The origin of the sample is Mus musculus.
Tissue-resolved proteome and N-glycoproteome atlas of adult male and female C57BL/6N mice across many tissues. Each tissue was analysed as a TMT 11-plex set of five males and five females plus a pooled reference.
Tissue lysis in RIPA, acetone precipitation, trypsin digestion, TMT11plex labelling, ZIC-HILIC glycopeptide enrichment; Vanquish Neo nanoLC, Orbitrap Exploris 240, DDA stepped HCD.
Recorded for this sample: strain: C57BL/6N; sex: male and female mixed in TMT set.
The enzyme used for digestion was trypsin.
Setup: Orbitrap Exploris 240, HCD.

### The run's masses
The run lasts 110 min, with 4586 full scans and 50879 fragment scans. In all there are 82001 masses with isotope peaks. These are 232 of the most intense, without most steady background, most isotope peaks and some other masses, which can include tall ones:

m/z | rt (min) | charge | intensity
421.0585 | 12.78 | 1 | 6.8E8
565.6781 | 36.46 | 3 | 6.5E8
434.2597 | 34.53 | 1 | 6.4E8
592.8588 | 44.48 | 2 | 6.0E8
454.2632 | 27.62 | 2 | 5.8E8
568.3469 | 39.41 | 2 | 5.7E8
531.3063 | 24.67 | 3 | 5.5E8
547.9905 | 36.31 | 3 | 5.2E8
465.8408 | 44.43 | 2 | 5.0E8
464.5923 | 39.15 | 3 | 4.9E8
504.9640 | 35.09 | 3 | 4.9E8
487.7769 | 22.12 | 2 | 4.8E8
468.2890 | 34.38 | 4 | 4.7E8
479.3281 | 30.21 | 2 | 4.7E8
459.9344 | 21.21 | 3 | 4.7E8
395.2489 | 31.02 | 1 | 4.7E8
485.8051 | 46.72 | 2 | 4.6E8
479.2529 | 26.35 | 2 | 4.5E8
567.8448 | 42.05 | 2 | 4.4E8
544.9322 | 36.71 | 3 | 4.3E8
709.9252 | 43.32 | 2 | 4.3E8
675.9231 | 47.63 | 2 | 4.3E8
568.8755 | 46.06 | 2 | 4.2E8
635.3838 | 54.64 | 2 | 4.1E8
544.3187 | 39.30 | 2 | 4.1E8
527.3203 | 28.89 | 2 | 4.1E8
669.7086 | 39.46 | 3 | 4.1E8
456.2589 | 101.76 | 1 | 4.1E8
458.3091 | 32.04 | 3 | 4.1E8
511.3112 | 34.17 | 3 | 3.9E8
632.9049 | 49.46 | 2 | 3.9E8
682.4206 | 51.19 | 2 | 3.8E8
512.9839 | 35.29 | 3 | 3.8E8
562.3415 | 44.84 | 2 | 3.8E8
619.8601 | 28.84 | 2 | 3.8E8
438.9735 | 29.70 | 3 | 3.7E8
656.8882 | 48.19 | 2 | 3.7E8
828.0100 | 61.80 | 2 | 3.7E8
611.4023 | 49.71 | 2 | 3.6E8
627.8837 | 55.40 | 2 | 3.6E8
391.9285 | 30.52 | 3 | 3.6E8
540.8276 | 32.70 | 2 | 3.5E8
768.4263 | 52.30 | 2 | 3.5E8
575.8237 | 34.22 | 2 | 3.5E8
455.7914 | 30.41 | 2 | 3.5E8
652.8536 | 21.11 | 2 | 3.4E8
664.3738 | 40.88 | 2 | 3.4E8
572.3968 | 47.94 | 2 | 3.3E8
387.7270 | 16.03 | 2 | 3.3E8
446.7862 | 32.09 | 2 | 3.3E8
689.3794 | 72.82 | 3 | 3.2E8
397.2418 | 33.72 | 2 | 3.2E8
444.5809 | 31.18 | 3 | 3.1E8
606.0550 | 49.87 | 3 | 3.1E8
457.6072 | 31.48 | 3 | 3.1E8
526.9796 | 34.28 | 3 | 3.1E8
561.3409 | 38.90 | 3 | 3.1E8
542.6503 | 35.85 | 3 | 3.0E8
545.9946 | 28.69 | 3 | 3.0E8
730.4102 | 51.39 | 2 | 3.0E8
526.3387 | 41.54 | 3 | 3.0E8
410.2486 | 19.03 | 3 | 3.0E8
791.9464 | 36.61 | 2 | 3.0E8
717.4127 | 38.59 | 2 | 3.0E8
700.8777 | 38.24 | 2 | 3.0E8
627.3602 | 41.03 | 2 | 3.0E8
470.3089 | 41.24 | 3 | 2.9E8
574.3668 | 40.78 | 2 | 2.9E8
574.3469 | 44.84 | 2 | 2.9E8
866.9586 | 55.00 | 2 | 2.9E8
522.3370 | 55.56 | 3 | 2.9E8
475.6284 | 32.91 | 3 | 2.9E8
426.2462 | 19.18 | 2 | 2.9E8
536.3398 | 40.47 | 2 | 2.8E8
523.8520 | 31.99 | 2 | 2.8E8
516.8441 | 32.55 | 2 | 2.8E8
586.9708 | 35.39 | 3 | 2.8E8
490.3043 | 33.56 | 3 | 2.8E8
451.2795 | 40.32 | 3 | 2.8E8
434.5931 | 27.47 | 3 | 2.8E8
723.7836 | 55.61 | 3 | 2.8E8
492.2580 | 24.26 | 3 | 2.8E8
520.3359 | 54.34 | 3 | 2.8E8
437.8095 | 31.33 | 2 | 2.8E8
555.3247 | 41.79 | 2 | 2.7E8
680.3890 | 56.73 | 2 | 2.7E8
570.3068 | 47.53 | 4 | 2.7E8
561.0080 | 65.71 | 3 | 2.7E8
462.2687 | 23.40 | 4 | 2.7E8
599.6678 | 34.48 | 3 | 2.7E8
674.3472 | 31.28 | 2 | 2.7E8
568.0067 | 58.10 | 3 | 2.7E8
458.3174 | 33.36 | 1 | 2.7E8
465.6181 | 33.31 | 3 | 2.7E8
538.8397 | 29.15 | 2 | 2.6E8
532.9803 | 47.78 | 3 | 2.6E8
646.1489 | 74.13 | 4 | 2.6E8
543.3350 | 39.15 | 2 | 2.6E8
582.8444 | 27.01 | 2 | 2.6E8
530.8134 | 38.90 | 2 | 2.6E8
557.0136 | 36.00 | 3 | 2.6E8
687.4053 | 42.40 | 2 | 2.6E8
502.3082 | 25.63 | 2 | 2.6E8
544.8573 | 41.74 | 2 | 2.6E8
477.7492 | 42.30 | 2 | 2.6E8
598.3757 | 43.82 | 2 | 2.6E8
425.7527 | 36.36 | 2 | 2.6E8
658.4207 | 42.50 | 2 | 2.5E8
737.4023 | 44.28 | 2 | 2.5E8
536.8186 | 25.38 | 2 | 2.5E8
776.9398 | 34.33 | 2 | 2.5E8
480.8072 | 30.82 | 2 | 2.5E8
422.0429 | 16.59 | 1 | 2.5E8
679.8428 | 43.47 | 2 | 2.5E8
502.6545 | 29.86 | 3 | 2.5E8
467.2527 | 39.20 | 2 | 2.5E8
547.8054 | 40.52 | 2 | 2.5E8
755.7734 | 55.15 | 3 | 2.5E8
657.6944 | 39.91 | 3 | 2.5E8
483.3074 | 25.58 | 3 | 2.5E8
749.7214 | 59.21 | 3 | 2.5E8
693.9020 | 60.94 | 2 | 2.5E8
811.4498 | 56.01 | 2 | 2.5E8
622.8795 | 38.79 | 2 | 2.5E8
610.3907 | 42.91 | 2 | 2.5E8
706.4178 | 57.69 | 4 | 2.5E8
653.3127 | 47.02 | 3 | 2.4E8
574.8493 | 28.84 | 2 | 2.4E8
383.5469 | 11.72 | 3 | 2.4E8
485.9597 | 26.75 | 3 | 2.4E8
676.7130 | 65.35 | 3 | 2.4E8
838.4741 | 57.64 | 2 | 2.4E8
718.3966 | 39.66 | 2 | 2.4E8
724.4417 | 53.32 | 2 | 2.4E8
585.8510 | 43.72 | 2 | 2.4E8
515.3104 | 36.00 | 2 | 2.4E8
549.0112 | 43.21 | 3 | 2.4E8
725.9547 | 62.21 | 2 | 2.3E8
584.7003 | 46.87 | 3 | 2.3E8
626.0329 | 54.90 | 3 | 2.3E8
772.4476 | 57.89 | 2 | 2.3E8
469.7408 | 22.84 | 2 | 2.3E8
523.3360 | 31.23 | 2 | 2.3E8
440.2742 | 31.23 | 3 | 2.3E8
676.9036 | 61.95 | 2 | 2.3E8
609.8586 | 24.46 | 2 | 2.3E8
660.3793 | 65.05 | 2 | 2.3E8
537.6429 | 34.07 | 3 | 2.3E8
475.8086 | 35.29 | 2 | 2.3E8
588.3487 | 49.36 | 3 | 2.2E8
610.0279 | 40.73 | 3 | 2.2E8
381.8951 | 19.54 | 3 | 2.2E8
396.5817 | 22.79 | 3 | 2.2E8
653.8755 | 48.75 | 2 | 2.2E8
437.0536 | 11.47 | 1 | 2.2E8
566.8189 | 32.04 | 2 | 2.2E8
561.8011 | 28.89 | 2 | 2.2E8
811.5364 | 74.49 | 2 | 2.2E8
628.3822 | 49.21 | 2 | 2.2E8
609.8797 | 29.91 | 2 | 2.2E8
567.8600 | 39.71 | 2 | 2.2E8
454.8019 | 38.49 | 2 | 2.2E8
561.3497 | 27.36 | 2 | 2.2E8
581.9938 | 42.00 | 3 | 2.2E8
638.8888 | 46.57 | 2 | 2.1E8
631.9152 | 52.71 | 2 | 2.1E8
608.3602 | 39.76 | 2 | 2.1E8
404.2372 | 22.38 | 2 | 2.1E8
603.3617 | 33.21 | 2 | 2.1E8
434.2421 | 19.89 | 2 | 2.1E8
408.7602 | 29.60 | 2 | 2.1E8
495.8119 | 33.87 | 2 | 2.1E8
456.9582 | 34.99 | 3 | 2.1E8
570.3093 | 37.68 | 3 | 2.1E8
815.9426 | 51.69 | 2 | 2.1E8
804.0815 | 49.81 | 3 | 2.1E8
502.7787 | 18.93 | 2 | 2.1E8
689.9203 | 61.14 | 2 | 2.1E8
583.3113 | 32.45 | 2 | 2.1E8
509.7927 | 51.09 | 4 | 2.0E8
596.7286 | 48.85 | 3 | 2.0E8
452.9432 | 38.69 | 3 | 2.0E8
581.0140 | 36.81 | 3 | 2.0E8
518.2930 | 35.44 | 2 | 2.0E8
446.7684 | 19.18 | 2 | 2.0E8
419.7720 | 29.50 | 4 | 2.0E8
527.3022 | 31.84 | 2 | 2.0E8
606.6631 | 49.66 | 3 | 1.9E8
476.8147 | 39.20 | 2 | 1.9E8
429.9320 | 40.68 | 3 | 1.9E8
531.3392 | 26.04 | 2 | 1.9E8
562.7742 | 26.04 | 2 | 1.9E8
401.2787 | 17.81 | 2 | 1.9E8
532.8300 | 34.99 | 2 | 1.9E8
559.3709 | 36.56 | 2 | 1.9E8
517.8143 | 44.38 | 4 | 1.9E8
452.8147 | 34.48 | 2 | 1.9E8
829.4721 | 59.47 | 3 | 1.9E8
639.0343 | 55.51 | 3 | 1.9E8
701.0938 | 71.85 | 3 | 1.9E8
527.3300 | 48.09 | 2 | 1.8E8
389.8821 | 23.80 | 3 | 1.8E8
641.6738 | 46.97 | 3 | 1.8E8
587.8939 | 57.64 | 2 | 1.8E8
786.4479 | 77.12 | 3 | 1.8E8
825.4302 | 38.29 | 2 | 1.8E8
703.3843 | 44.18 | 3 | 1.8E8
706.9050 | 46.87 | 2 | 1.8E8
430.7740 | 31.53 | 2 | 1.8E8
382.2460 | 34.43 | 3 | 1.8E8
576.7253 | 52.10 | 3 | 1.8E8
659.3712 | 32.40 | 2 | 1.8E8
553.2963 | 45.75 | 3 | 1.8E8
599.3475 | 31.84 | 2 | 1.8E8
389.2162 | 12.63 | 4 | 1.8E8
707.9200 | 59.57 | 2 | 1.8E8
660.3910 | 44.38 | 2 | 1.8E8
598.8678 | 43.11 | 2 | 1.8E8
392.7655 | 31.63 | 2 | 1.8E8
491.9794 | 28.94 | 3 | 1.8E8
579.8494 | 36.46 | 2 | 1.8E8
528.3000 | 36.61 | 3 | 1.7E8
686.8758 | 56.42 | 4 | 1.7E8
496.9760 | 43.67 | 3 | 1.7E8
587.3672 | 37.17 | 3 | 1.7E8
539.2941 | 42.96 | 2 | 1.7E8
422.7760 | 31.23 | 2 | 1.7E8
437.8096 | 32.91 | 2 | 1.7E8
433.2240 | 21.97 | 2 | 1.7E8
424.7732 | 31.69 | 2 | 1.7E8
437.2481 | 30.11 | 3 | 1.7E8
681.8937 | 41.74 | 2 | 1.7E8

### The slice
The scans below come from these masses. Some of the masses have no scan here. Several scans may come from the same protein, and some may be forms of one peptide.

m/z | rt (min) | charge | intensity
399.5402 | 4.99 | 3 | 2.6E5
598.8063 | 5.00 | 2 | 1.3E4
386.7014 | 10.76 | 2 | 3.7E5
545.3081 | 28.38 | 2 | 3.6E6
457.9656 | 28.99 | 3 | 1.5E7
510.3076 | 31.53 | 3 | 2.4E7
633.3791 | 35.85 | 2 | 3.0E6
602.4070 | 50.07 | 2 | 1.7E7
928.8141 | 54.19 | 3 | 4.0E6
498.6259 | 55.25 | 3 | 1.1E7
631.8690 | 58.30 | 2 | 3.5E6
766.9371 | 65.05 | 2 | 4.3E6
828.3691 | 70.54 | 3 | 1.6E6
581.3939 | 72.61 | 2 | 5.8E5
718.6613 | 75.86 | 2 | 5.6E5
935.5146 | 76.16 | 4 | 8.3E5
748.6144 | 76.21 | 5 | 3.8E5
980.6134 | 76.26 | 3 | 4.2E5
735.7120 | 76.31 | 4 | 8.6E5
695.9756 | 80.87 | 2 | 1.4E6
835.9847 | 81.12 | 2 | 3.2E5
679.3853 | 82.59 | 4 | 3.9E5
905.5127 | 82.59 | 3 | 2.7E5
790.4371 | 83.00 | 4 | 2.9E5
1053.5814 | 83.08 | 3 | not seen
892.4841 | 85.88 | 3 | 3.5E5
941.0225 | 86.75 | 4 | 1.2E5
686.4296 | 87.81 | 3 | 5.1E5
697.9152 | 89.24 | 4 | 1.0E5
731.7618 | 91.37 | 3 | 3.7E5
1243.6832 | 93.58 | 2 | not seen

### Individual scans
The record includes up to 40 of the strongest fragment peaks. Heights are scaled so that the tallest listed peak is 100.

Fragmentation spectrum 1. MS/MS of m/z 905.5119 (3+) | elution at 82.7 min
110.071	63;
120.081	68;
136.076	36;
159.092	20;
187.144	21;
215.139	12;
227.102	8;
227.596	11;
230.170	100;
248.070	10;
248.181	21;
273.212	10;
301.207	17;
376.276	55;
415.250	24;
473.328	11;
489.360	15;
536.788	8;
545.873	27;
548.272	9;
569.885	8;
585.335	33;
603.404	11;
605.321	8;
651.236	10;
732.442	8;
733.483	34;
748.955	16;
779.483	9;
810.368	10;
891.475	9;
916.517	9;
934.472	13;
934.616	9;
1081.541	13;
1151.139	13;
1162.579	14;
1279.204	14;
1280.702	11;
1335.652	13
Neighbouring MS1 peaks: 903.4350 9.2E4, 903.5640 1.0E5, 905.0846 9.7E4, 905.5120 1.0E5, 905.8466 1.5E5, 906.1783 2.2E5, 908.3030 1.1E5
Possible peptides:
* (tmt)-ANPGFSMLDFLSDK(tmt)PFIK(tmt) [90%]
Fragment ions: y1 at 376.276; y2 at 489.360; y4 at 733.483; y5^2+ at 545.873; b1 at 301.207; b2 at 415.250; b7 at 934.472; b9 at 1162.579; a1 at 273.212; immonium F at 120.081; tag ion at 230.170

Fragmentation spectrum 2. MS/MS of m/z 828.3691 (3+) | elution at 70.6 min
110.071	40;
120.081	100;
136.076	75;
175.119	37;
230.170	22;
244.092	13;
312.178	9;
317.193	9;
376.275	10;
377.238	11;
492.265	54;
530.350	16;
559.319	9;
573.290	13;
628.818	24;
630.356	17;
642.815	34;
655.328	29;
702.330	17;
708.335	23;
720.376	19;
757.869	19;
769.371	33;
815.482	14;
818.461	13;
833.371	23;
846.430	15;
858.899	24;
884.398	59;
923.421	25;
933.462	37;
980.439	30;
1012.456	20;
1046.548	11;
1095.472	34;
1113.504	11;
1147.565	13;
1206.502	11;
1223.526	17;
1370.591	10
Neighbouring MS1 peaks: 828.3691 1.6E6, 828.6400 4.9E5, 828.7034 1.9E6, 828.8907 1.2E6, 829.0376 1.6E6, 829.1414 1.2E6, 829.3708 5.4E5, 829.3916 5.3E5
Possible peptides:
* (tmt)-FDYNDQTFQDFMENFHR [99%]
Fragment ions: y1 at 175.119; y2 at 312.178; y4 at 573.290; y5 at 702.330; y6 at 833.371; y7 at 980.439; y8 at 1095.472; y9 at 1223.526; y10 at 1370.591; b1 at 377.238; b2 at 492.265; b3 at 655.328; b4 at 769.371; b5 at 884.398; b6 at 1012.456; b7 at 1113.504; y9-NH3 at 1206.502; internal DQ at 244.092; immonium H at 110.071; immonium F at 120.081; immonium Y at 136.076; tag ion at 230.170
Probably mixed in: (tmt)-VDEFPLC(cam)GHMVSDEYEQLSSEALEAAR/4 at m/z 828.64, with y3 at 317.193; y5 at 559.319; y6 at 630.356; b4 at 720.376; y8 at 846.430; y9 at 933.462; y10 at 1046.548; b8 at 1147.565

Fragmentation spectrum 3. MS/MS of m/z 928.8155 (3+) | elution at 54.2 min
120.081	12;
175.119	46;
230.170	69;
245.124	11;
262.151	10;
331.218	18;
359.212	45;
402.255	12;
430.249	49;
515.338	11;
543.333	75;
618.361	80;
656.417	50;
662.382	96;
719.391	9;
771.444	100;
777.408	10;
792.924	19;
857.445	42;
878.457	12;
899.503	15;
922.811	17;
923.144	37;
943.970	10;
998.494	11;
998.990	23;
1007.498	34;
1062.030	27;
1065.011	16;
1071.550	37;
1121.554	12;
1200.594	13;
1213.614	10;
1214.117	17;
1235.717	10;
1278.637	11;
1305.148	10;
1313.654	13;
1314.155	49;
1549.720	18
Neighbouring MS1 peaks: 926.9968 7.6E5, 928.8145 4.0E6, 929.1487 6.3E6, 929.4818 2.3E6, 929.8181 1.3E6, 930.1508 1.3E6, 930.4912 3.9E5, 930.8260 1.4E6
Possible peptides:
* (tmt)-EALIDQGDEFSDK(tmt)TDSSLLSR [99%]
Fragment ions: y1 at 175.119; y2 at 262.151; y6 at 662.382; y7 at 777.408; y8 at 878.457; y9 at 1235.717; y9^2+ at 618.361; y11^2+ at 719.391; y12^2+ at 792.924; y13^2+ at 857.445; y16^2+ at 1007.498; y17^2+ at 1065.011; y18^2+ at 1121.554; y20^2+ at 1213.614; b1 at 359.212; b2 at 430.249; b3 at 543.333; b4 at 656.417; b5 at 771.444; b6 at 899.503; b8 at 1071.550; b9 at 1200.594; b12 at 1549.720; b15^2+ at 1062.030; y2-NH3 at 245.124; y16-H2O^2+ at 998.494; y16-NH3^2+ at 998.990; a1 at 331.218; a2 at 402.255; a3 at 515.338; prec-H2O^3+ at 922.811; prec-NH3^3+ at 923.144; immonium F at 120.081; tag ion at 230.170; y20^2+ isotope at 1214.117

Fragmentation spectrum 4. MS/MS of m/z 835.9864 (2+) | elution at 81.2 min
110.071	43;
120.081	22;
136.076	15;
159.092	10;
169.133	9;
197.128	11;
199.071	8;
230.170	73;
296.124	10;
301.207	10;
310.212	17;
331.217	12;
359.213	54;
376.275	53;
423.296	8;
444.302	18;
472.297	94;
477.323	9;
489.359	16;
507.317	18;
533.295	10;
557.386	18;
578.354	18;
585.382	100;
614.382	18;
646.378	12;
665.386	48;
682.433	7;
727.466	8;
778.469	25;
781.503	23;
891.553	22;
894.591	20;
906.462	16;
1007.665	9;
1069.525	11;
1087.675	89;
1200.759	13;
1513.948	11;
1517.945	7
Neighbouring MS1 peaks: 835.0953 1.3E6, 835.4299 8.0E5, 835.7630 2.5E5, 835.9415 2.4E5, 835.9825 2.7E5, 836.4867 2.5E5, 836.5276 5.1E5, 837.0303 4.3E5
Possible peptides:
* (tmt)-AMTLMEYLIK(tmt) [90%]
Fragment ions: y1 at 376.275; y2 at 489.359; b1 at 301.207; b3 at 533.295; b4 at 646.378; b6 at 906.462; b7 at 1069.525; immonium Y at 136.076; tag ion at 230.170
Probably mixed in: (tmt)-ELLPVLISAMK(tmt)/2 at m/z 836.53, with b2 at 472.297; y2 at 507.317; y3 at 578.354; b3 at 585.382; y4 at 665.386; b4 at 682.433; y5 at 778.469; b5 at 781.503; y6 at 891.553; b6 at 894.591; b7 at 1007.665; y8 at 1087.675; y9 at 1200.759

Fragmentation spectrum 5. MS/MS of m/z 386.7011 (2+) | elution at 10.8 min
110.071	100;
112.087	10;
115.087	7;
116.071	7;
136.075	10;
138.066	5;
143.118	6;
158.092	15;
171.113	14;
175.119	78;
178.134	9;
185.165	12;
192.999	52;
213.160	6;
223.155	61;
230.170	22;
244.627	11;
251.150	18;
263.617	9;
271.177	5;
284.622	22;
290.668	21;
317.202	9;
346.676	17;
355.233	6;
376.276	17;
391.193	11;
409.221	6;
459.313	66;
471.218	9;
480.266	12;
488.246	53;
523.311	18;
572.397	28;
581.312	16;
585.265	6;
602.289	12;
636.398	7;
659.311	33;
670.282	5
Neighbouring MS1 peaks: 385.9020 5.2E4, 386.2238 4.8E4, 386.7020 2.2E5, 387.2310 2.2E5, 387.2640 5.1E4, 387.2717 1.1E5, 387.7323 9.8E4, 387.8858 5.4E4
Possible peptides: none found

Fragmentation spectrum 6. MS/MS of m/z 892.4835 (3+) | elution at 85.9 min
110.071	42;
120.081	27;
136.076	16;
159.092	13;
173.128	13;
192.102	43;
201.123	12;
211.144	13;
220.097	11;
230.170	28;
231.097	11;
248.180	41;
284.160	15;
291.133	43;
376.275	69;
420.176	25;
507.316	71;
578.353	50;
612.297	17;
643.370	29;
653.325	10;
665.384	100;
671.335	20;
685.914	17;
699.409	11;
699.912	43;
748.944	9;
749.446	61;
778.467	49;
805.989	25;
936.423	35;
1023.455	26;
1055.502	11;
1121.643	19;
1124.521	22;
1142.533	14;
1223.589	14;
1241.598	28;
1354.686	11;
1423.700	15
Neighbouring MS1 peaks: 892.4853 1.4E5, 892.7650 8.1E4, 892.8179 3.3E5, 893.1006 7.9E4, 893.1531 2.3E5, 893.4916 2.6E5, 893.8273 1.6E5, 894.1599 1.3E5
Possible peptides:
* LGPSQSTPTGESVISITELISAMK(tmt) [90%]
Fragment ions: y1 at 376.275; y2 at 507.316; y3 at 578.353; y4 at 665.384; y5 at 778.467; y8 at 1121.643; b7 at 671.335; b11 at 1055.502; b12 at 1142.533; b13 at 1241.598; b14 at 1354.686; b7-H2O at 653.325; b12-H2O at 1124.521; b13-H2O at 1223.589; b15-H2O at 1423.700; internal IS-CO at 173.128; internal IS at 201.123; internal TE at 231.097; tag ion at 230.170

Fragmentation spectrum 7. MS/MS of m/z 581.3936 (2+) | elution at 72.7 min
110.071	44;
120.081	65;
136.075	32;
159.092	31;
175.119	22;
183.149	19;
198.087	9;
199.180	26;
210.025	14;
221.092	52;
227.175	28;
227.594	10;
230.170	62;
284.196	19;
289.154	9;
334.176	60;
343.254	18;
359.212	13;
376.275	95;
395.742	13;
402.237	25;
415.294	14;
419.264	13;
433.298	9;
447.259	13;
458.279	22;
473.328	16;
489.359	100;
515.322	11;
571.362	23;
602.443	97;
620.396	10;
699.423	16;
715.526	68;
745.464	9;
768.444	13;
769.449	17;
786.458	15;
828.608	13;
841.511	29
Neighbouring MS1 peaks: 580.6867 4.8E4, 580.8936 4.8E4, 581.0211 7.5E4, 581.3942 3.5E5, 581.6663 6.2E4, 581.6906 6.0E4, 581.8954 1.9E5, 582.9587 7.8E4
Possible peptides:
* YGLLLLLK(tmt) [99%]
Fragment ions: y1 at 376.275; y2 at 489.359; y3 at 602.443; y4 at 715.526; y5 at 828.608; b2 at 221.092; b3 at 334.176; b4 at 447.259; a4 at 419.264; internal LL-CO at 199.180; internal LL at 227.175; internal GLL at 284.196; immonium Y at 136.075; tag ion at 230.170

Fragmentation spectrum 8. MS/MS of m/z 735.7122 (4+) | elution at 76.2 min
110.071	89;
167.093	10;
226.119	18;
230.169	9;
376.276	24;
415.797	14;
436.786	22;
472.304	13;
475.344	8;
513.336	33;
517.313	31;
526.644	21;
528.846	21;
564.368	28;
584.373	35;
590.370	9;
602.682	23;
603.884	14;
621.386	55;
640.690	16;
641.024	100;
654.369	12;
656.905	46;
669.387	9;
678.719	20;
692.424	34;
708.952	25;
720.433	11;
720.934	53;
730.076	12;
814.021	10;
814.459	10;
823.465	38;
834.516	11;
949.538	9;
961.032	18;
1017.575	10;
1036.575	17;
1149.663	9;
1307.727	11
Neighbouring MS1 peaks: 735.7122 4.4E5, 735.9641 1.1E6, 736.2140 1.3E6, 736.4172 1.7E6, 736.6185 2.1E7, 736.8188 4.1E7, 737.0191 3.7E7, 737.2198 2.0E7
Possible peptides:
* (tmt)-GK(tmt)LPPGPTPLPIVGNILQVDVK(tmt) [90%]
Fragment ions: y1 at 376.276; y2 at 475.344; y3 at 590.370; b8^2+ at 603.884; b10^2+ at 708.952; b12^2+ at 814.021; y7-H2O^2+ at 513.336; tag ion at 230.169
Probably mixed in: (tmt)-K(tmt)VADALANAAGHLDDLPGALSALSDLHAHK(tmt)/5 at m/z 736.62, with y3 at 584.373; y5 at 834.516; y6 at 949.538; y7 at 1036.575; y8 at 1149.663; y10 at 1307.727

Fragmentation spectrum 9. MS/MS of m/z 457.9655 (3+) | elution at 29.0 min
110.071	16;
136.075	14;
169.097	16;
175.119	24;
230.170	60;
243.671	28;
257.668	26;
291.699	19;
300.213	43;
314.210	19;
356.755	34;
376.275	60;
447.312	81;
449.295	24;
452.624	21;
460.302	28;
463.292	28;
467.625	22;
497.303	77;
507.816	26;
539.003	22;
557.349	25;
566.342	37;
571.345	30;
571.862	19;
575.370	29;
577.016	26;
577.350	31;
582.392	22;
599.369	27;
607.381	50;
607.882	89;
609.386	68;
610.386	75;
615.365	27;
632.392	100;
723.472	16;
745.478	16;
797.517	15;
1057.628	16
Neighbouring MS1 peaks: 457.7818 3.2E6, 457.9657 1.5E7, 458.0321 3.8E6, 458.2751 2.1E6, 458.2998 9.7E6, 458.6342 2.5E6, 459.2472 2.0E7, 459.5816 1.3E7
Possible peptides:
* (tmt)-RLLQAGGAK(tmt) [55%]
* (tmt)-RLQLAGGAK(tmt) [15%]
Fragment ions, taking the likeliest candidate: y1 at 376.275; y2 at 447.312; y5 at 632.392; b7^2+ at 463.292; y5-NH3 at 615.365; b4-NH3 at 723.472; tag ion at 230.170

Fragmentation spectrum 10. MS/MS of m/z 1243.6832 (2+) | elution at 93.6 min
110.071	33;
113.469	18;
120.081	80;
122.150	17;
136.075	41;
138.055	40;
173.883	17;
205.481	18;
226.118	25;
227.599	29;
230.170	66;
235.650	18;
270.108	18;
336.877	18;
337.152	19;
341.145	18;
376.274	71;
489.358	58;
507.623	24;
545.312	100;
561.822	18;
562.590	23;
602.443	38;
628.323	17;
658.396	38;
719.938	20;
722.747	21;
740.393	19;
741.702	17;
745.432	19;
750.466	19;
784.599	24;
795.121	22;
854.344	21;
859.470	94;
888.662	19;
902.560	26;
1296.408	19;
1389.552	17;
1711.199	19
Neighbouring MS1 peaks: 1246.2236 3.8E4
Possible peptides:
* (tmt)-SLDLSNPQDFIDYFLIK(tmt) [90%]
Fragment ions: y1 at 376.274; y2 at 489.358; y3 at 602.443; b3 at 545.312; b4 at 658.396; b5 at 745.432; b6 at 859.470; internal PQ at 226.118; internal PQD at 341.145; immonium F at 120.081; immonium Y at 136.075; tag ion at 230.170

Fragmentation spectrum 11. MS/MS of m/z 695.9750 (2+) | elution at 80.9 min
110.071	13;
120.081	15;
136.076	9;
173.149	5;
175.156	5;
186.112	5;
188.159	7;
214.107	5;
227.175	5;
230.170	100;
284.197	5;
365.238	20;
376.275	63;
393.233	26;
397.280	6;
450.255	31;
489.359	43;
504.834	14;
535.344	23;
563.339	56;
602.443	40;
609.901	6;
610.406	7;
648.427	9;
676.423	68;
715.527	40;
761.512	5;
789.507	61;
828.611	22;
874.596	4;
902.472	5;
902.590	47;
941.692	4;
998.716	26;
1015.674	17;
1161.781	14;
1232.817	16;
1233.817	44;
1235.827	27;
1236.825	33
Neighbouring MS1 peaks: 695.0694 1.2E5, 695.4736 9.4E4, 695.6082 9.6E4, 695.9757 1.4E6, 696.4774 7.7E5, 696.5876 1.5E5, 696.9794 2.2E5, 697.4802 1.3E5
Compared with scan 7, the neutral mass is about 229.16 Da heavier. Shared peaks include scan 7's y1, y2, y3, y4 and y5. Moved by the same mass: that scan's b2 to 450.255, b3 to 563.339, b4 to 676.423.
Possible peptides:
* (tmt)-YGLLLLLK(tmt) [99%]
Fragment ions: y1 at 376.275; y2 at 489.359; y3 at 602.443; y4 at 715.527; y5 at 828.611; y6 at 941.692; y7 at 998.716; b1 at 393.233; b2 at 450.255; b3 at 563.339; b4 at 676.423; b5 at 789.507; b6 at 902.590; b7 at 1015.674; a1 at 365.238; a3 at 535.344; a4 at 648.427; a5 at 761.512; a6 at 874.596; internal LL at 227.175; internal GLL at 284.197; internal GLLL at 397.280; immonium Y at 136.076; tag ion at 230.170

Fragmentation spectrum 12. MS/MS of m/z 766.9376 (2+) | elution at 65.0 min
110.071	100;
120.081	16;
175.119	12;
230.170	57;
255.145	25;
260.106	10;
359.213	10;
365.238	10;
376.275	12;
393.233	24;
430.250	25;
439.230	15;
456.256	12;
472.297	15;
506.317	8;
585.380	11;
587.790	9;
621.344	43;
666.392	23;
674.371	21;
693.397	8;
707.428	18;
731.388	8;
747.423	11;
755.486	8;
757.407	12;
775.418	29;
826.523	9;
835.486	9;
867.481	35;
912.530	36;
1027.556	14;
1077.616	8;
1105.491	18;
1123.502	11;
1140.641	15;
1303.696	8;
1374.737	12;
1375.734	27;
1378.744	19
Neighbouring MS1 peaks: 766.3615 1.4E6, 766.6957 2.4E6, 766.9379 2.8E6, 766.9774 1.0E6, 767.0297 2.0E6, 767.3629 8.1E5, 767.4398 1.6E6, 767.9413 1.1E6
Possible peptides:
* (tmt)-YIDFVPIPSPR [99%]
Fragment ions: y1 at 175.119; y4 at 456.256; y6 at 666.392; y8 at 912.530; y9 at 1027.556; y10 at 1140.641; b1 at 393.233; b2 at 506.317; b3 at 621.344; b5 at 867.481; b7 at 1077.616; y2-NH3 at 255.145; y4-NH3 at 439.230; a1 at 365.238; immonium F at 120.081; tag ion at 230.170

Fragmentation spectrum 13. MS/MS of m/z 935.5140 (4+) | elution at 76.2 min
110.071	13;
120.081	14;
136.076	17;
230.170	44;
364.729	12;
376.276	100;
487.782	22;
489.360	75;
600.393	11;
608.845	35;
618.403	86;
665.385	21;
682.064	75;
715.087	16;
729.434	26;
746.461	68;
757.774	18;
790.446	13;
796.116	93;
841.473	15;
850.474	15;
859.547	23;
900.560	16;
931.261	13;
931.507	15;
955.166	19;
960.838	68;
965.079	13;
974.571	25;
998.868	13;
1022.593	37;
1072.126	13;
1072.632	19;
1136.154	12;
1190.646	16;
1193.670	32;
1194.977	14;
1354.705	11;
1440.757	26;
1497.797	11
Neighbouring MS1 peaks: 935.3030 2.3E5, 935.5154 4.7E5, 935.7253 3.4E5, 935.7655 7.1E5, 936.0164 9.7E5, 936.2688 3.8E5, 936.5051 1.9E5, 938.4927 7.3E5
Possible peptides:
* (tmt)-EK(tmt)EELELLK(tmt)EDVQDYSEDLQEIK(tmt) [99%]
Fragment ions: y1 at 376.276; y2 at 489.360; y3 at 618.403; y4 at 746.461; y5 at 859.547; y8 at 1190.646; b4^2+ at 487.782; b6^2+ at 608.845; b7^2+ at 665.385; b9^2+ at 900.560; b10^2+ at 965.079; b11^2+ at 1022.593; b11^3+ at 682.064; b12^2+ at 1072.126; b12^3+ at 715.087; b13^2+ at 1136.154; b13^3+ at 757.774; b14^2+ at 1193.670; b14^3+ at 796.116; b15^3+ at 850.474; b18^2+ at 1440.757; b18^3+ at 960.838; y3-H2O at 600.393; y4-NH3 at 729.434; y4-H2O^2+ at 364.729; prec-NH3^4+ at 931.261; immonium Y at 136.076; tag ion at 230.170; prec-NH3^4+ isotope at 931.507; b12^2+ isotope at 1072.632

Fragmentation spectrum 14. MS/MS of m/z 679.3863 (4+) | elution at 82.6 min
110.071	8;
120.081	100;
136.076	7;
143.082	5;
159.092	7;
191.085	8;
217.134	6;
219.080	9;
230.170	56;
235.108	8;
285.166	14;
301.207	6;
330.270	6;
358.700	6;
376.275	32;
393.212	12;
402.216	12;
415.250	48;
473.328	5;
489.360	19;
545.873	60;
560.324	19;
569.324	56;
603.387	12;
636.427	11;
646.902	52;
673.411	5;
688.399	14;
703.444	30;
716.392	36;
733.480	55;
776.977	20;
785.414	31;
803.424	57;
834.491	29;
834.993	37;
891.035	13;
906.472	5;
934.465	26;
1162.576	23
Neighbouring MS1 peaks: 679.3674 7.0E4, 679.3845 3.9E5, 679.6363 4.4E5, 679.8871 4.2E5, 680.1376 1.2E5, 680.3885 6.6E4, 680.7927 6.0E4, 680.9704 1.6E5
The same neutral mass as scan 1, at another charge and at about the same time. Recurring here: scan 1's b1, b2, b7, b9, y1, y2, y4 and y5^2+.
Possible peptides:
* (tmt)-ANPGFSMLDFLSDK(tmt)PFIK(tmt) [99%]
Fragment ions: y1 at 376.275; y2 at 489.360; y3 at 636.427; y4 at 733.480; y5^2+ at 545.873; y6^2+ at 603.387; y7^2+ at 646.902; y8^2+ at 703.444; y9^2+ at 776.977; y10^2+ at 834.491; y11^2+ at 891.035; b1 at 301.207; b2 at 415.250; b4 at 569.324; b5 at 716.392; b6 at 803.424; b7 at 934.465; b9 at 1162.576; b6-H2O at 785.414; a5 at 688.399; a7 at 906.472; internal SM-CO at 191.085; internal SM at 219.080; internal FS at 235.108; internal SDK(tmt) at 560.324; internal LSDK(tmt) at 673.411; immonium F at 120.081; tag ion at 230.170; y10^2+ isotope at 834.993

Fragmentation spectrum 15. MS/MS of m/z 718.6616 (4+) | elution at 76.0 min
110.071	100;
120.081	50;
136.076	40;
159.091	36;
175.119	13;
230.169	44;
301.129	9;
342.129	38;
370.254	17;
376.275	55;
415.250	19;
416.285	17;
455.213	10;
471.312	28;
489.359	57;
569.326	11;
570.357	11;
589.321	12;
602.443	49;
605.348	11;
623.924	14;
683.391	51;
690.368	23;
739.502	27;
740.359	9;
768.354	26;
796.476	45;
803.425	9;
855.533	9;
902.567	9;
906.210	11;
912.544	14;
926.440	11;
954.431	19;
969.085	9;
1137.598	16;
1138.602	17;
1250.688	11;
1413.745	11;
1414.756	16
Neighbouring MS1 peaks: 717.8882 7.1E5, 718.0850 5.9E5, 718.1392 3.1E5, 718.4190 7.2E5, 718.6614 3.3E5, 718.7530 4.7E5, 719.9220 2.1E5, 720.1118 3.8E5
Possible peptides:
* (tmt)-ANPGFSMLDFLSDK(tmt)PFIK(tmt)R via the M+1 peak [90%]
Fragment ions: y1 at 175.119; y6^2+ at 623.924; y6^3+ at 416.285; y10^3+ at 570.357; y11^2+ at 912.544; y12^2+ at 969.085; b2 at 415.250; b4 at 569.326; b6 at 803.425; immonium F at 120.081; tag ion at 230.169

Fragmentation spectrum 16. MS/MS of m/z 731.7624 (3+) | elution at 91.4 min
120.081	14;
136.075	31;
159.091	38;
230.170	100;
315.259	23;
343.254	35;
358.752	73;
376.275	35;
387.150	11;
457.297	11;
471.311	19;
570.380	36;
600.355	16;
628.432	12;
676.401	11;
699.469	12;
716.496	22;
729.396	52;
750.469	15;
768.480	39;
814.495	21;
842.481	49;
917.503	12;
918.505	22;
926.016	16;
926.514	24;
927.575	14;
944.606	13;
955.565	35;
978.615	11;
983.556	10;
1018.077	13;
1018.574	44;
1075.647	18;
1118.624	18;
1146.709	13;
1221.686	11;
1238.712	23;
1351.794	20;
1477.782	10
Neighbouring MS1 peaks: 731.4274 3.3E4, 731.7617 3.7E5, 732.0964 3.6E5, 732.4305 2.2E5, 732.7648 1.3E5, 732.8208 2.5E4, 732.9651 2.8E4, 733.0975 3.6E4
Possible peptides:
* (tmt)-IQEEILYMLDALRK(tmt) [99%]
Fragment ions: y1 at 376.275; y4 at 716.496; y4^2+ at 358.752; y6 at 944.606; y7 at 1075.647; y8 at 1238.712; y9 at 1351.794; y9^2+ at 676.401; y13^2+ at 926.016; b1 at 343.254; b2 at 471.311; b3 at 600.355; b4 at 729.396; b5 at 842.481; b6 at 955.565; b7 at 1118.624; b10 at 1477.782; y3-NH3 at 628.432; y4-NH3 at 699.469; y5-NH3 at 814.495; y6-NH3 at 927.575; y8-NH3 at 1221.686; y13-NH3^2+ at 917.503; a1 at 315.259; internal QEE at 387.150; immonium Y at 136.075; tag ion at 230.170; y13^2+ isotope at 926.514

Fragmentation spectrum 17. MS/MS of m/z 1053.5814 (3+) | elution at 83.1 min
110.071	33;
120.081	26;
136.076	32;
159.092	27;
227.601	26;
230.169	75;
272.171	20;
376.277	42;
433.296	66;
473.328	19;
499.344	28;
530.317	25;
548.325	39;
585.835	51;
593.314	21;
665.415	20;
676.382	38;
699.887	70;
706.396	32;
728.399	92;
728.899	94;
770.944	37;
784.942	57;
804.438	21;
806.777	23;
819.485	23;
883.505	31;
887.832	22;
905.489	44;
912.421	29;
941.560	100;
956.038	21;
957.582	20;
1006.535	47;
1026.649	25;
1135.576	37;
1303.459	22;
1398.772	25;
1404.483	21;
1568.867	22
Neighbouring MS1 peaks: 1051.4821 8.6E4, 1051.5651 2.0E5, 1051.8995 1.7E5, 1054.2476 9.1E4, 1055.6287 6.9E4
Possible peptides:
* (tmt)-RVQQMIGQIDGLITQLETTQQDGK(tmt) [99%]
Fragment ions: y1 at 376.277; y2 at 433.296; y3 at 548.325; y4 at 676.382; y5 at 804.438; y6 at 905.489; y7 at 1006.535; y8 at 1135.576; b8^2+ at 585.835; b10 at 1398.772; b10^2+ at 699.887; b11^2+ at 728.399; b12 at 1568.867; b12^2+ at 784.942; b15^2+ at 956.038; y3-H2O at 530.317; tag ion at 230.169; b11^2+ isotope at 728.899

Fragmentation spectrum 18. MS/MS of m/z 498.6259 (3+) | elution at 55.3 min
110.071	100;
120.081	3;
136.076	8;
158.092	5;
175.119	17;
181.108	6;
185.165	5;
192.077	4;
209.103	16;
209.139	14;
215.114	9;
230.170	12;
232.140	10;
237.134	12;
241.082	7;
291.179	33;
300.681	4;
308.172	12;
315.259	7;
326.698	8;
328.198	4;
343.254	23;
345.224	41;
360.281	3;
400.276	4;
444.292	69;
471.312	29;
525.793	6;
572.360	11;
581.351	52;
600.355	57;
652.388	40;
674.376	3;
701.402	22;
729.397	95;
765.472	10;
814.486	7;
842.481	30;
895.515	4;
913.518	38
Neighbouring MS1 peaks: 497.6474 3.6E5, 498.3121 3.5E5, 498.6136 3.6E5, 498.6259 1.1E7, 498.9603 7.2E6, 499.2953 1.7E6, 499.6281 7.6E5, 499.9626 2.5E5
Possible peptides:
* (tmt)-IQEEIAHVIGR [99%]
Fragment ions: y1 at 175.119; y2 at 232.140; y3 at 345.224; y4 at 444.292; y5 at 581.351; y5^2+ at 291.179; y6 at 652.388; y6^2+ at 326.698; y7 at 765.472; b1 at 343.254; b2 at 471.312; b3 at 600.355; b4 at 729.397; b5 at 842.481; b6 at 913.518; b7^2+ at 525.793; y1-NH3 at 158.092; y2-NH3 at 215.114; y3-NH3 at 328.198; b6-H2O at 895.515; a1 at 315.259; a3 at 572.360; a4 at 701.402; a5 at 814.486; internal AH-CO at 181.108; internal AH at 209.103; internal HV-CO at 209.139; internal HV at 237.134; internal AHV at 308.172; immonium H at 110.071; tag ion at 230.170

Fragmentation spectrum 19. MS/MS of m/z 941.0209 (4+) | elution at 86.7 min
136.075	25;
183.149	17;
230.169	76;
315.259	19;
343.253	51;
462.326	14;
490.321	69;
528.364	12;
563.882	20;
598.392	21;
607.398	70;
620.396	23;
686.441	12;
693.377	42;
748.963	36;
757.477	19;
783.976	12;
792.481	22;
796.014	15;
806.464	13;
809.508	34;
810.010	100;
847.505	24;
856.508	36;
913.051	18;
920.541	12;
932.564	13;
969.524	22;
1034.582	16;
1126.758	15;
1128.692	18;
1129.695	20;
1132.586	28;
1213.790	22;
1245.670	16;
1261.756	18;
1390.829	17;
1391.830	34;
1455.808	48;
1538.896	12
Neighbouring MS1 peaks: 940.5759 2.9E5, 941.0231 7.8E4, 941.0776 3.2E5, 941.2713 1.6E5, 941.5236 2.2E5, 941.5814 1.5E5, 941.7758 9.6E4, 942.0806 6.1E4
Possible peptides:
* (tmt)-K(tmt)IEILASPWSQLC(cam)SAYPILYYLPGIHNR [90%]
Fragment ions: y6 at 693.377; y7 at 806.464; y8 at 969.524; y9 at 1132.586; y10 at 1245.670; y12 at 1455.808; b5^2+ at 528.364; b6 at 1126.758; b6^2+ at 563.882; b7 at 1213.790; b7^2+ at 607.398; b9^2+ at 748.963; b10^2+ at 792.481; b11^2+ at 856.508; b12^2+ at 913.051; b7-H2O^2+ at 598.392; b11-H2O^2+ at 847.505; immonium Y at 136.075; tag ion at 230.169

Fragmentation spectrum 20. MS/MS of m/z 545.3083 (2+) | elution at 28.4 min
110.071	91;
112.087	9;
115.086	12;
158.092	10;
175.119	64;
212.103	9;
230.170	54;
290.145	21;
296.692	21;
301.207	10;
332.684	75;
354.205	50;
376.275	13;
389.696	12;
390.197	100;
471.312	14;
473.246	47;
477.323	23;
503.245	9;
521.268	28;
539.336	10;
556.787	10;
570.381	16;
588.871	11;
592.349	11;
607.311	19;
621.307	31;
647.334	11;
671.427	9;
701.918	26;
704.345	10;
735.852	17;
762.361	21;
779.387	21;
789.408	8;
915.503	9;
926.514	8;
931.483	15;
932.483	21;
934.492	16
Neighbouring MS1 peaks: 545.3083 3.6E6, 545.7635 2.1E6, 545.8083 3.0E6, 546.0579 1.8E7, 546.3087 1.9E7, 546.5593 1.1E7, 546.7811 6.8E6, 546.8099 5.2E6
Possible peptides:
* (tmt)-ALGVTEDR [99%]
Fragment ions: y1 at 175.119; y2 at 290.145; y7 at 789.408; b1 at 301.207; b3 at 471.312; b4 at 570.381; b5 at 671.427; b7 at 915.503; y1-NH3 at 158.092; immonium R-NH3 at 112.087; tag ion at 230.170

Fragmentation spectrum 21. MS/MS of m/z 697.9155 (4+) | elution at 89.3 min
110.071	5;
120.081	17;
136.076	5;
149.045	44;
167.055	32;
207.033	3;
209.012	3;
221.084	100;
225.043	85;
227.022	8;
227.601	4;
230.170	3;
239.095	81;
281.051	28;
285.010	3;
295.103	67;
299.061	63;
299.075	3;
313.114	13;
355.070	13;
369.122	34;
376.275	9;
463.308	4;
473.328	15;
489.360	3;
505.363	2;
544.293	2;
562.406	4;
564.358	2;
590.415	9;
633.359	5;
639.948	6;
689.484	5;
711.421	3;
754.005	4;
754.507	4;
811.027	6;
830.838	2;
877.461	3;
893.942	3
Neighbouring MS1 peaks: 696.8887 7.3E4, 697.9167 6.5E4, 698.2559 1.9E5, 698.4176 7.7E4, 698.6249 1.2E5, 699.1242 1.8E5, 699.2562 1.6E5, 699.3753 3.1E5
Possible peptides:
* (tmt)-VK(tmt)LPIIGVVENMSGFIC(cam)PK(tmt) [90%]
Fragment ions: y1 at 376.275; y2 at 473.328; y3 at 633.359; b5^2+ at 505.363; b7^2+ at 590.415; b8^2+ at 639.948; b9^2+ at 689.484; b10^2+ at 754.005; b11^2+ at 811.027; immonium F at 120.081; tag ion at 230.170; b10^2+ isotope at 754.507

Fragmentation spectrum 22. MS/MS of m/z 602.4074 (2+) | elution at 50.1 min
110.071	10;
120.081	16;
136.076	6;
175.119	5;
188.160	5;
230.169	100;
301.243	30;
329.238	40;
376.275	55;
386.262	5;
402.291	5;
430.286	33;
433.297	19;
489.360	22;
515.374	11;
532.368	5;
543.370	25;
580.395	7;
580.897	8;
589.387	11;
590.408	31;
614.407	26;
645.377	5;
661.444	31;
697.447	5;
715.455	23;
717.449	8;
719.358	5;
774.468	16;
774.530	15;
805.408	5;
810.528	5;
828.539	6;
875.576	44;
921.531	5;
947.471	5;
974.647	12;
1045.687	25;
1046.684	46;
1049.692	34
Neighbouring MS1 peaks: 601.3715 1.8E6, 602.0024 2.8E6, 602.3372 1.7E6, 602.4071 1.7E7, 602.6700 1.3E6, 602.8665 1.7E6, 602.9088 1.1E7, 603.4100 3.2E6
Possible peptides:
* (tmt)-VTLATLK(tmt) [99%]
Fragment ions: y1 at 376.275; y2 at 489.360; y3 at 590.408; y4 at 661.444; y5 at 774.530; y6 at 875.576; b1 at 329.238; b2 at 430.286; b3 at 543.370; b4 at 614.407; b5 at 715.455; b6 at 828.539; b5-H2O at 697.447; b6-H2O at 810.528; a1 at 301.243; a2 at 402.291; a3 at 515.374; tag ion at 230.169

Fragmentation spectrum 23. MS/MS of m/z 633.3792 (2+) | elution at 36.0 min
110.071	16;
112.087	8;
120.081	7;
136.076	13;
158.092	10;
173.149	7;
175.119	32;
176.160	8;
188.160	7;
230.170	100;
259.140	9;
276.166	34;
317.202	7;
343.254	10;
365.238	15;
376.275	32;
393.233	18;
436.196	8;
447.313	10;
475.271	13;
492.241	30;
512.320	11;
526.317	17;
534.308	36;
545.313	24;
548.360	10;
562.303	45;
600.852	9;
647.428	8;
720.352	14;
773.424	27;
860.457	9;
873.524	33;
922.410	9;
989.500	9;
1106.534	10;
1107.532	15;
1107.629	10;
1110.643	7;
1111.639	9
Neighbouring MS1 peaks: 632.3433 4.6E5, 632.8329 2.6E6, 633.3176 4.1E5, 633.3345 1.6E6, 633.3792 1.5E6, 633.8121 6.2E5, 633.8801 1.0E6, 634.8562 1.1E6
Possible peptides:
* (tmt)-YPEVTAK(tmt) [99%]
Fragment ions: y1 at 376.275; y2 at 447.313; y3 at 548.360; y4 at 647.428; y6 at 873.524; b1 at 393.233; a1 at 365.238; immonium Y at 136.076; tag ion at 230.170

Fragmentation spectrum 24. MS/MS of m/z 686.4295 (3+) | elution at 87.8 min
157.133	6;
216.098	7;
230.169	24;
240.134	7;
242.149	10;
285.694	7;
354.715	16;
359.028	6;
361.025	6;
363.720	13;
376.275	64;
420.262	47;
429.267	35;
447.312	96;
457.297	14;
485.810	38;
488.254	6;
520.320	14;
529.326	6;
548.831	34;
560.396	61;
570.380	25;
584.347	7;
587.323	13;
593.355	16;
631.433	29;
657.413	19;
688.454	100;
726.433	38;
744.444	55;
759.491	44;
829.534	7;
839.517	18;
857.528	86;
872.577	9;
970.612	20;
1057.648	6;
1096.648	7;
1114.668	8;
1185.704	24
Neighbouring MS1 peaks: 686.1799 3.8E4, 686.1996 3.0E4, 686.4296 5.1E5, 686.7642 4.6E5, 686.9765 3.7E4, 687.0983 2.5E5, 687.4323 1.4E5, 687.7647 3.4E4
Possible peptides:
* (tmt)-QVLSSLLSGALAGALAK(tmt) [99%]
Fragment ions: y1 at 376.275; y2 at 447.312; y3 at 560.396; y4 at 631.433; y5 at 688.454; y6 at 759.491; y7 at 872.577; b2 at 457.297; b3 at 570.380; b4 at 657.413; b5 at 744.444; b6 at 857.528; b7 at 970.612; b8 at 1057.648; b9 at 1114.668; b10 at 1185.704; b5-H2O at 726.433; b6-H2O at 839.517; b9-H2O at 1096.648; a6 at 829.534; internal SGA at 216.098; internal GAL at 242.149; tag ion at 230.169

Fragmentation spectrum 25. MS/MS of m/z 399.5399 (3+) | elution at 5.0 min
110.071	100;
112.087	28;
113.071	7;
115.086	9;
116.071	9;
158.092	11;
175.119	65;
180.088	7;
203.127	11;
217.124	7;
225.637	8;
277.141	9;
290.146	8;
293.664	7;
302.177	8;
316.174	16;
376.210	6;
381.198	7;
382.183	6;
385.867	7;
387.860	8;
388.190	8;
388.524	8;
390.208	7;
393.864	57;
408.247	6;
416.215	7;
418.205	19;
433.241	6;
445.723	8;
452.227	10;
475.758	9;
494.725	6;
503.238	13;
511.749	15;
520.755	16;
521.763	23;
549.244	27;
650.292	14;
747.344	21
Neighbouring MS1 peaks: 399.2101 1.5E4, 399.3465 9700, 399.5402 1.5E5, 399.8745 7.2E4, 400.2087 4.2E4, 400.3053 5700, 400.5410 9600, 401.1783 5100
Possible peptides:
* HRRPTMQDR [99%]
Fragment ions: y1 at 175.119; y2 at 290.146; y3 at 418.205; y4 at 549.244; y5 at 650.292; y6 at 747.344; y7^2+ at 452.227; b3^2+ at 225.637; b6^2+ at 390.208; b8^2+ at 511.749; y1-NH3 at 158.092; y8-NH3^2+ at 521.763; b2-NH3 at 277.141; b3-NH3 at 433.241; b3-NH3^2+ at 217.124; b5-NH3^2+ at 316.174; b6-H2O^2+ at 381.198; b7-NH3^2+ at 445.723; b8-NH3^2+ at 503.238; prec-NH3^3+ at 393.864; immonium H at 110.071; immonium R-NH3 at 112.087

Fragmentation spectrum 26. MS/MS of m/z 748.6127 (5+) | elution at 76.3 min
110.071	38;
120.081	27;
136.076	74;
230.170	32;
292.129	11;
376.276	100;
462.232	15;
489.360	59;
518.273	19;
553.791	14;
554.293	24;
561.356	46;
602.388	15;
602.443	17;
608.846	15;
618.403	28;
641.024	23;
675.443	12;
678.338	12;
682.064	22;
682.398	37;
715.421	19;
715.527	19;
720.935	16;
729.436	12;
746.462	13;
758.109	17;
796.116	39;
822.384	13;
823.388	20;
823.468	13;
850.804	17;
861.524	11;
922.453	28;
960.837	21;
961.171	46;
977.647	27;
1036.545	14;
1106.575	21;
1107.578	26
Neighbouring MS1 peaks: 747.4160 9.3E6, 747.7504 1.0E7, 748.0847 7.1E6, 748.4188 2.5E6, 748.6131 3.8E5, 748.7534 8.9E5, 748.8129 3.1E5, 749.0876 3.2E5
The same neutral mass as scan 13, in a different charge state and at about the same time. Recurring here: scan 13's b6^2+, b11^3+, b14^3+, b18^3+, y1, y2, y3 and y4.
Possible peptides:
* (tmt)-EK(tmt)EELELLK(tmt)EDVQDYSEDLQEIK(tmt) [90%]
Fragment ions: y1 at 376.276; y2 at 489.360; y3 at 618.403; y4 at 746.462; b6^2+ at 608.846; b11^3+ at 682.064; b14^3+ at 796.116; b18^3+ at 960.837; y4-NH3 at 729.436; internal LK(tmt)ED at 715.421; immonium Y at 136.076; tag ion at 230.170; b11^3+ isotope at 682.398; b18^3+ isotope at 961.171

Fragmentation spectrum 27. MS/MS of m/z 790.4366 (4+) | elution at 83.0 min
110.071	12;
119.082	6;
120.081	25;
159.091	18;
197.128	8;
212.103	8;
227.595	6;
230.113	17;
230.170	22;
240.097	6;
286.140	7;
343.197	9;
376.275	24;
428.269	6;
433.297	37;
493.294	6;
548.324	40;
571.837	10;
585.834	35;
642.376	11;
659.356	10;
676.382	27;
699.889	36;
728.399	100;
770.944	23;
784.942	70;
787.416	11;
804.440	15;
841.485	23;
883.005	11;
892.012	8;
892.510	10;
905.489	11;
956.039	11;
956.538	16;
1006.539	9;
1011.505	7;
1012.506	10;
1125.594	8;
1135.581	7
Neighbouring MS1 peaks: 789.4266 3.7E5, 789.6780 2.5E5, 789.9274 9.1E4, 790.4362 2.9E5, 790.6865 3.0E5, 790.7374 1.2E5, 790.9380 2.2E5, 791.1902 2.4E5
Same neutral mass as scan 17, at another charge and at about the same time. The peaks in common include that scan's y1, y2, y3, y4, y5, y6, y7 and y8.
Possible peptides:
* (tmt)-RVQQMIGQIDGLITQLETTQQDGK(tmt) [99%]
Fragment ions: y1 at 376.275; y2 at 433.297; y3 at 548.324; y4 at 676.382; y5 at 804.440; y6 at 905.489; y7 at 1006.539; y8 at 1135.581; b6^2+ at 493.294; b8^2+ at 585.834; b9^2+ at 642.376; b10^2+ at 699.889; b11^2+ at 728.399; b12^2+ at 784.942; b13^2+ at 841.485; b14^2+ at 892.012; b15^2+ at 956.039; y4-NH3 at 659.356; y5-NH3 at 787.416; b14-H2O^2+ at 883.005; internal TQ-H2O at 212.103; internal TQ at 230.113; internal IDG at 286.140; internal ITQ at 343.197; tag ion at 230.170; b14^2+ isotope at 892.510; b15^2+ isotope at 956.538

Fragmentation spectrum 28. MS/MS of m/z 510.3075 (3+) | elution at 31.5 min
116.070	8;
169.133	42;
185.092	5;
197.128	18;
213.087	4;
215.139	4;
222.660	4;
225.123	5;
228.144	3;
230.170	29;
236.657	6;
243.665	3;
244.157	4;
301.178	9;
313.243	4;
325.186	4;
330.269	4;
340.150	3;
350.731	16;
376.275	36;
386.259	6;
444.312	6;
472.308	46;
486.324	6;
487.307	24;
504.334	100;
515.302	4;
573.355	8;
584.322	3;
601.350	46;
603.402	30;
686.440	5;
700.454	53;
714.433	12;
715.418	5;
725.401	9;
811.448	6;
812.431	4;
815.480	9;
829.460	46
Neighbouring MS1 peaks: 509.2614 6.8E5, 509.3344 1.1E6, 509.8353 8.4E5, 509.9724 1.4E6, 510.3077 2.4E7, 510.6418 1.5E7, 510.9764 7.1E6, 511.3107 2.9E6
Possible peptides:
* (tmt)-NTPMRPLNK(tmt) [75%]
Fragment ions: y1 at 376.275; y3 at 603.402; y4 at 700.454; y4^2+ at 350.731; b5 at 829.460; y2-H2O at 472.308; b5-H2O at 811.448; b5-NH3 at 812.431; internal PLN at 325.186; tag ion at 230.170

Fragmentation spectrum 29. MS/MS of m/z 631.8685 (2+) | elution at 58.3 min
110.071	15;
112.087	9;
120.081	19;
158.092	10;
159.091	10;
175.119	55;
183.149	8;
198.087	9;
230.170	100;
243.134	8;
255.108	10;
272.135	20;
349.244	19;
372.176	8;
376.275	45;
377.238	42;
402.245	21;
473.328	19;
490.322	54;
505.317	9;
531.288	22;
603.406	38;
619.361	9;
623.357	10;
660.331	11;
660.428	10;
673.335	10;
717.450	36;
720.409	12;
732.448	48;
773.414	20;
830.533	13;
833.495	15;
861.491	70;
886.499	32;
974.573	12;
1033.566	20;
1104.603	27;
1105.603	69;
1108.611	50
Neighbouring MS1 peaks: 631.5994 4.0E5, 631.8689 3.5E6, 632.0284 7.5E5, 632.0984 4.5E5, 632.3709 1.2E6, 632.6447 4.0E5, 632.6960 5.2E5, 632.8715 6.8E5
Possible peptides:
* (tmt)-FILEEINR [99%]
Fragment ions: y1 at 175.119; y3 at 402.245; y4 at 531.288; y5 at 660.331; y6 at 773.414; y7 at 886.499; b1 at 377.238; b2 at 490.322; b3 at 603.406; b4 at 732.448; b5 at 861.491; b6 at 974.573; y1-NH3 at 158.092; y2-NH3 at 272.135; a1 at 349.244; a5 at 833.495; prec-NH3^2+ at 623.357; internal LE at 243.134; internal LEE at 372.176; immonium R-NH3 at 112.087; immonium F at 120.081; tag ion at 230.170

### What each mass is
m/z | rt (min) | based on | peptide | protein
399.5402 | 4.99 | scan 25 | HRRPTMQDR | Cyp2c70
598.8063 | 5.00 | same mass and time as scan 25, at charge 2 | HRRPTMQDR | Cyp2c70
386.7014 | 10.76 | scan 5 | unassigned | -
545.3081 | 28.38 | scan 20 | (tmt)-ALGVTEDR | Letm1
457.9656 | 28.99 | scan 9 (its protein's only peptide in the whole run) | (tmt)-RLLQAGGAK(tmt) (uncertain) | Topbp1, if the peptide is right (rests on one peptide)
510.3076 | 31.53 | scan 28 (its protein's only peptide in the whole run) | (tmt)-NTPMRPLNK(tmt) (uncertain) | Mast4, if the peptide is right (rests on one peptide)
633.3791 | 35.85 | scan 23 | (tmt)-YPEVTAK(tmt) | Cyp2c70
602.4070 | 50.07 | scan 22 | (tmt)-VTLATLK(tmt) | Npm1
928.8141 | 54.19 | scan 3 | (tmt)-EALIDQGDEFSDK(tmt)TDSSLLSR | Cyp2c70
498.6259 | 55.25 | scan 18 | (tmt)-IQEEIAHVIGR | Cyp2c70
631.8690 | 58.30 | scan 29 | (tmt)-FILEEINR | Cyp2c70
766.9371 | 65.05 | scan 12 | (tmt)-YIDFVPIPSPR | Cyp2c70
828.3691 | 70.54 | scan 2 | (tmt)-FDYNDQTFQDFMENFHR | Cyp2c70
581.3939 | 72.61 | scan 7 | YGLLLLLK(tmt) | Cyp2c70 (or a close relative)
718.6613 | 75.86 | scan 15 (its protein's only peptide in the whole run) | (tmt)-ANPGFSMLDFLSDK(tmt)PFIK(tmt)R via the M+1 peak | Apmap (rests on one peptide)
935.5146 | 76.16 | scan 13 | (tmt)-EK(tmt)EELELLK(tmt)EDVQDYSEDLQEIK(tmt) | Letm1
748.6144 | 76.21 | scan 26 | (tmt)-EK(tmt)EELELLK(tmt)EDVQDYSEDLQEIK(tmt) | Letm1
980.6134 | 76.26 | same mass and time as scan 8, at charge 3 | (tmt)-GK(tmt)LPPGPTPLPIVGNILQVDVK(tmt) | Cyp2c70
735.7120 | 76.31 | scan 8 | (tmt)-GK(tmt)LPPGPTPLPIVGNILQVDVK(tmt) | Cyp2c70
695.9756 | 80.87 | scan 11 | (tmt)-YGLLLLLK(tmt) | Cyp2c70 (or a close relative)
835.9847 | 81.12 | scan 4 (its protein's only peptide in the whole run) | (tmt)-AMTLMEYLIK(tmt) | Epn1 (rests on one peptide)
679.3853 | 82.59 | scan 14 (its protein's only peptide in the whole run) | (tmt)-ANPGFSMLDFLSDK(tmt)PFIK(tmt) | Apmap (rests on one peptide)
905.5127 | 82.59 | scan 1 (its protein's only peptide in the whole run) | (tmt)-ANPGFSMLDFLSDK(tmt)PFIK(tmt) | Apmap (rests on one peptide)
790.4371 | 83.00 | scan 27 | (tmt)-RVQQMIGQIDGLITQLETTQQDGK(tmt) | Letm1
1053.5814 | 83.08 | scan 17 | (tmt)-RVQQMIGQIDGLITQLETTQQDGK(tmt) | Letm1
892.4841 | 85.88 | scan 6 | LGPSQSTPTGESVISITELISAMK(tmt) | Letm1
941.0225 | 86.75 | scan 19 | (tmt)-K(tmt)IEILASPWSQLC(cam)SAYPILYYLPGIHNR | Cyp2c70
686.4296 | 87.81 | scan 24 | (tmt)-QVLSSLLSGALAGALAK(tmt) | Slc25a42
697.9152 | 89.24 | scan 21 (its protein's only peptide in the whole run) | (tmt)-VK(tmt)LPIIGVVENMSGFIC(cam)PK(tmt) | Nubp1 (rests on one peptide)
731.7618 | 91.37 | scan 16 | (tmt)-IQEEILYMLDALRK(tmt) | Cyp2c70
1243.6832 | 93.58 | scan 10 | (tmt)-SLDLSNPQDFIDYFLIK(tmt) | Cyp2c70

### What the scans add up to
- Scans 1, 14 and 15: 2 peptides of Adipocyte plasma membrane-associated protein (Apmap, Q9D7N9). These scans cover residues 324-342 of its 415 residues.
- Scans 2, 3, 7, 8, 10, 11, 12, 16, 18, 19, 23, 25 and 29: 12 peptides of Cytochrome P450 2C70 (Cyp2c70, Q91W64). These scans cover residues 27-48, 85-105, 145-158, 187-231, 242-249, 253-269, 307-341 and 357-367 of its 489 residues. 1 of the peptides could also come from a close relative.
- Scans 6, 13, 17, 20, 26 and 27: 4 peptides of Mitochondrial proton/calcium exchanger protein (Letm1, Q9Z2I0). These scans cover residues 385-392, 564-586 and 610-657 of its 738 residues.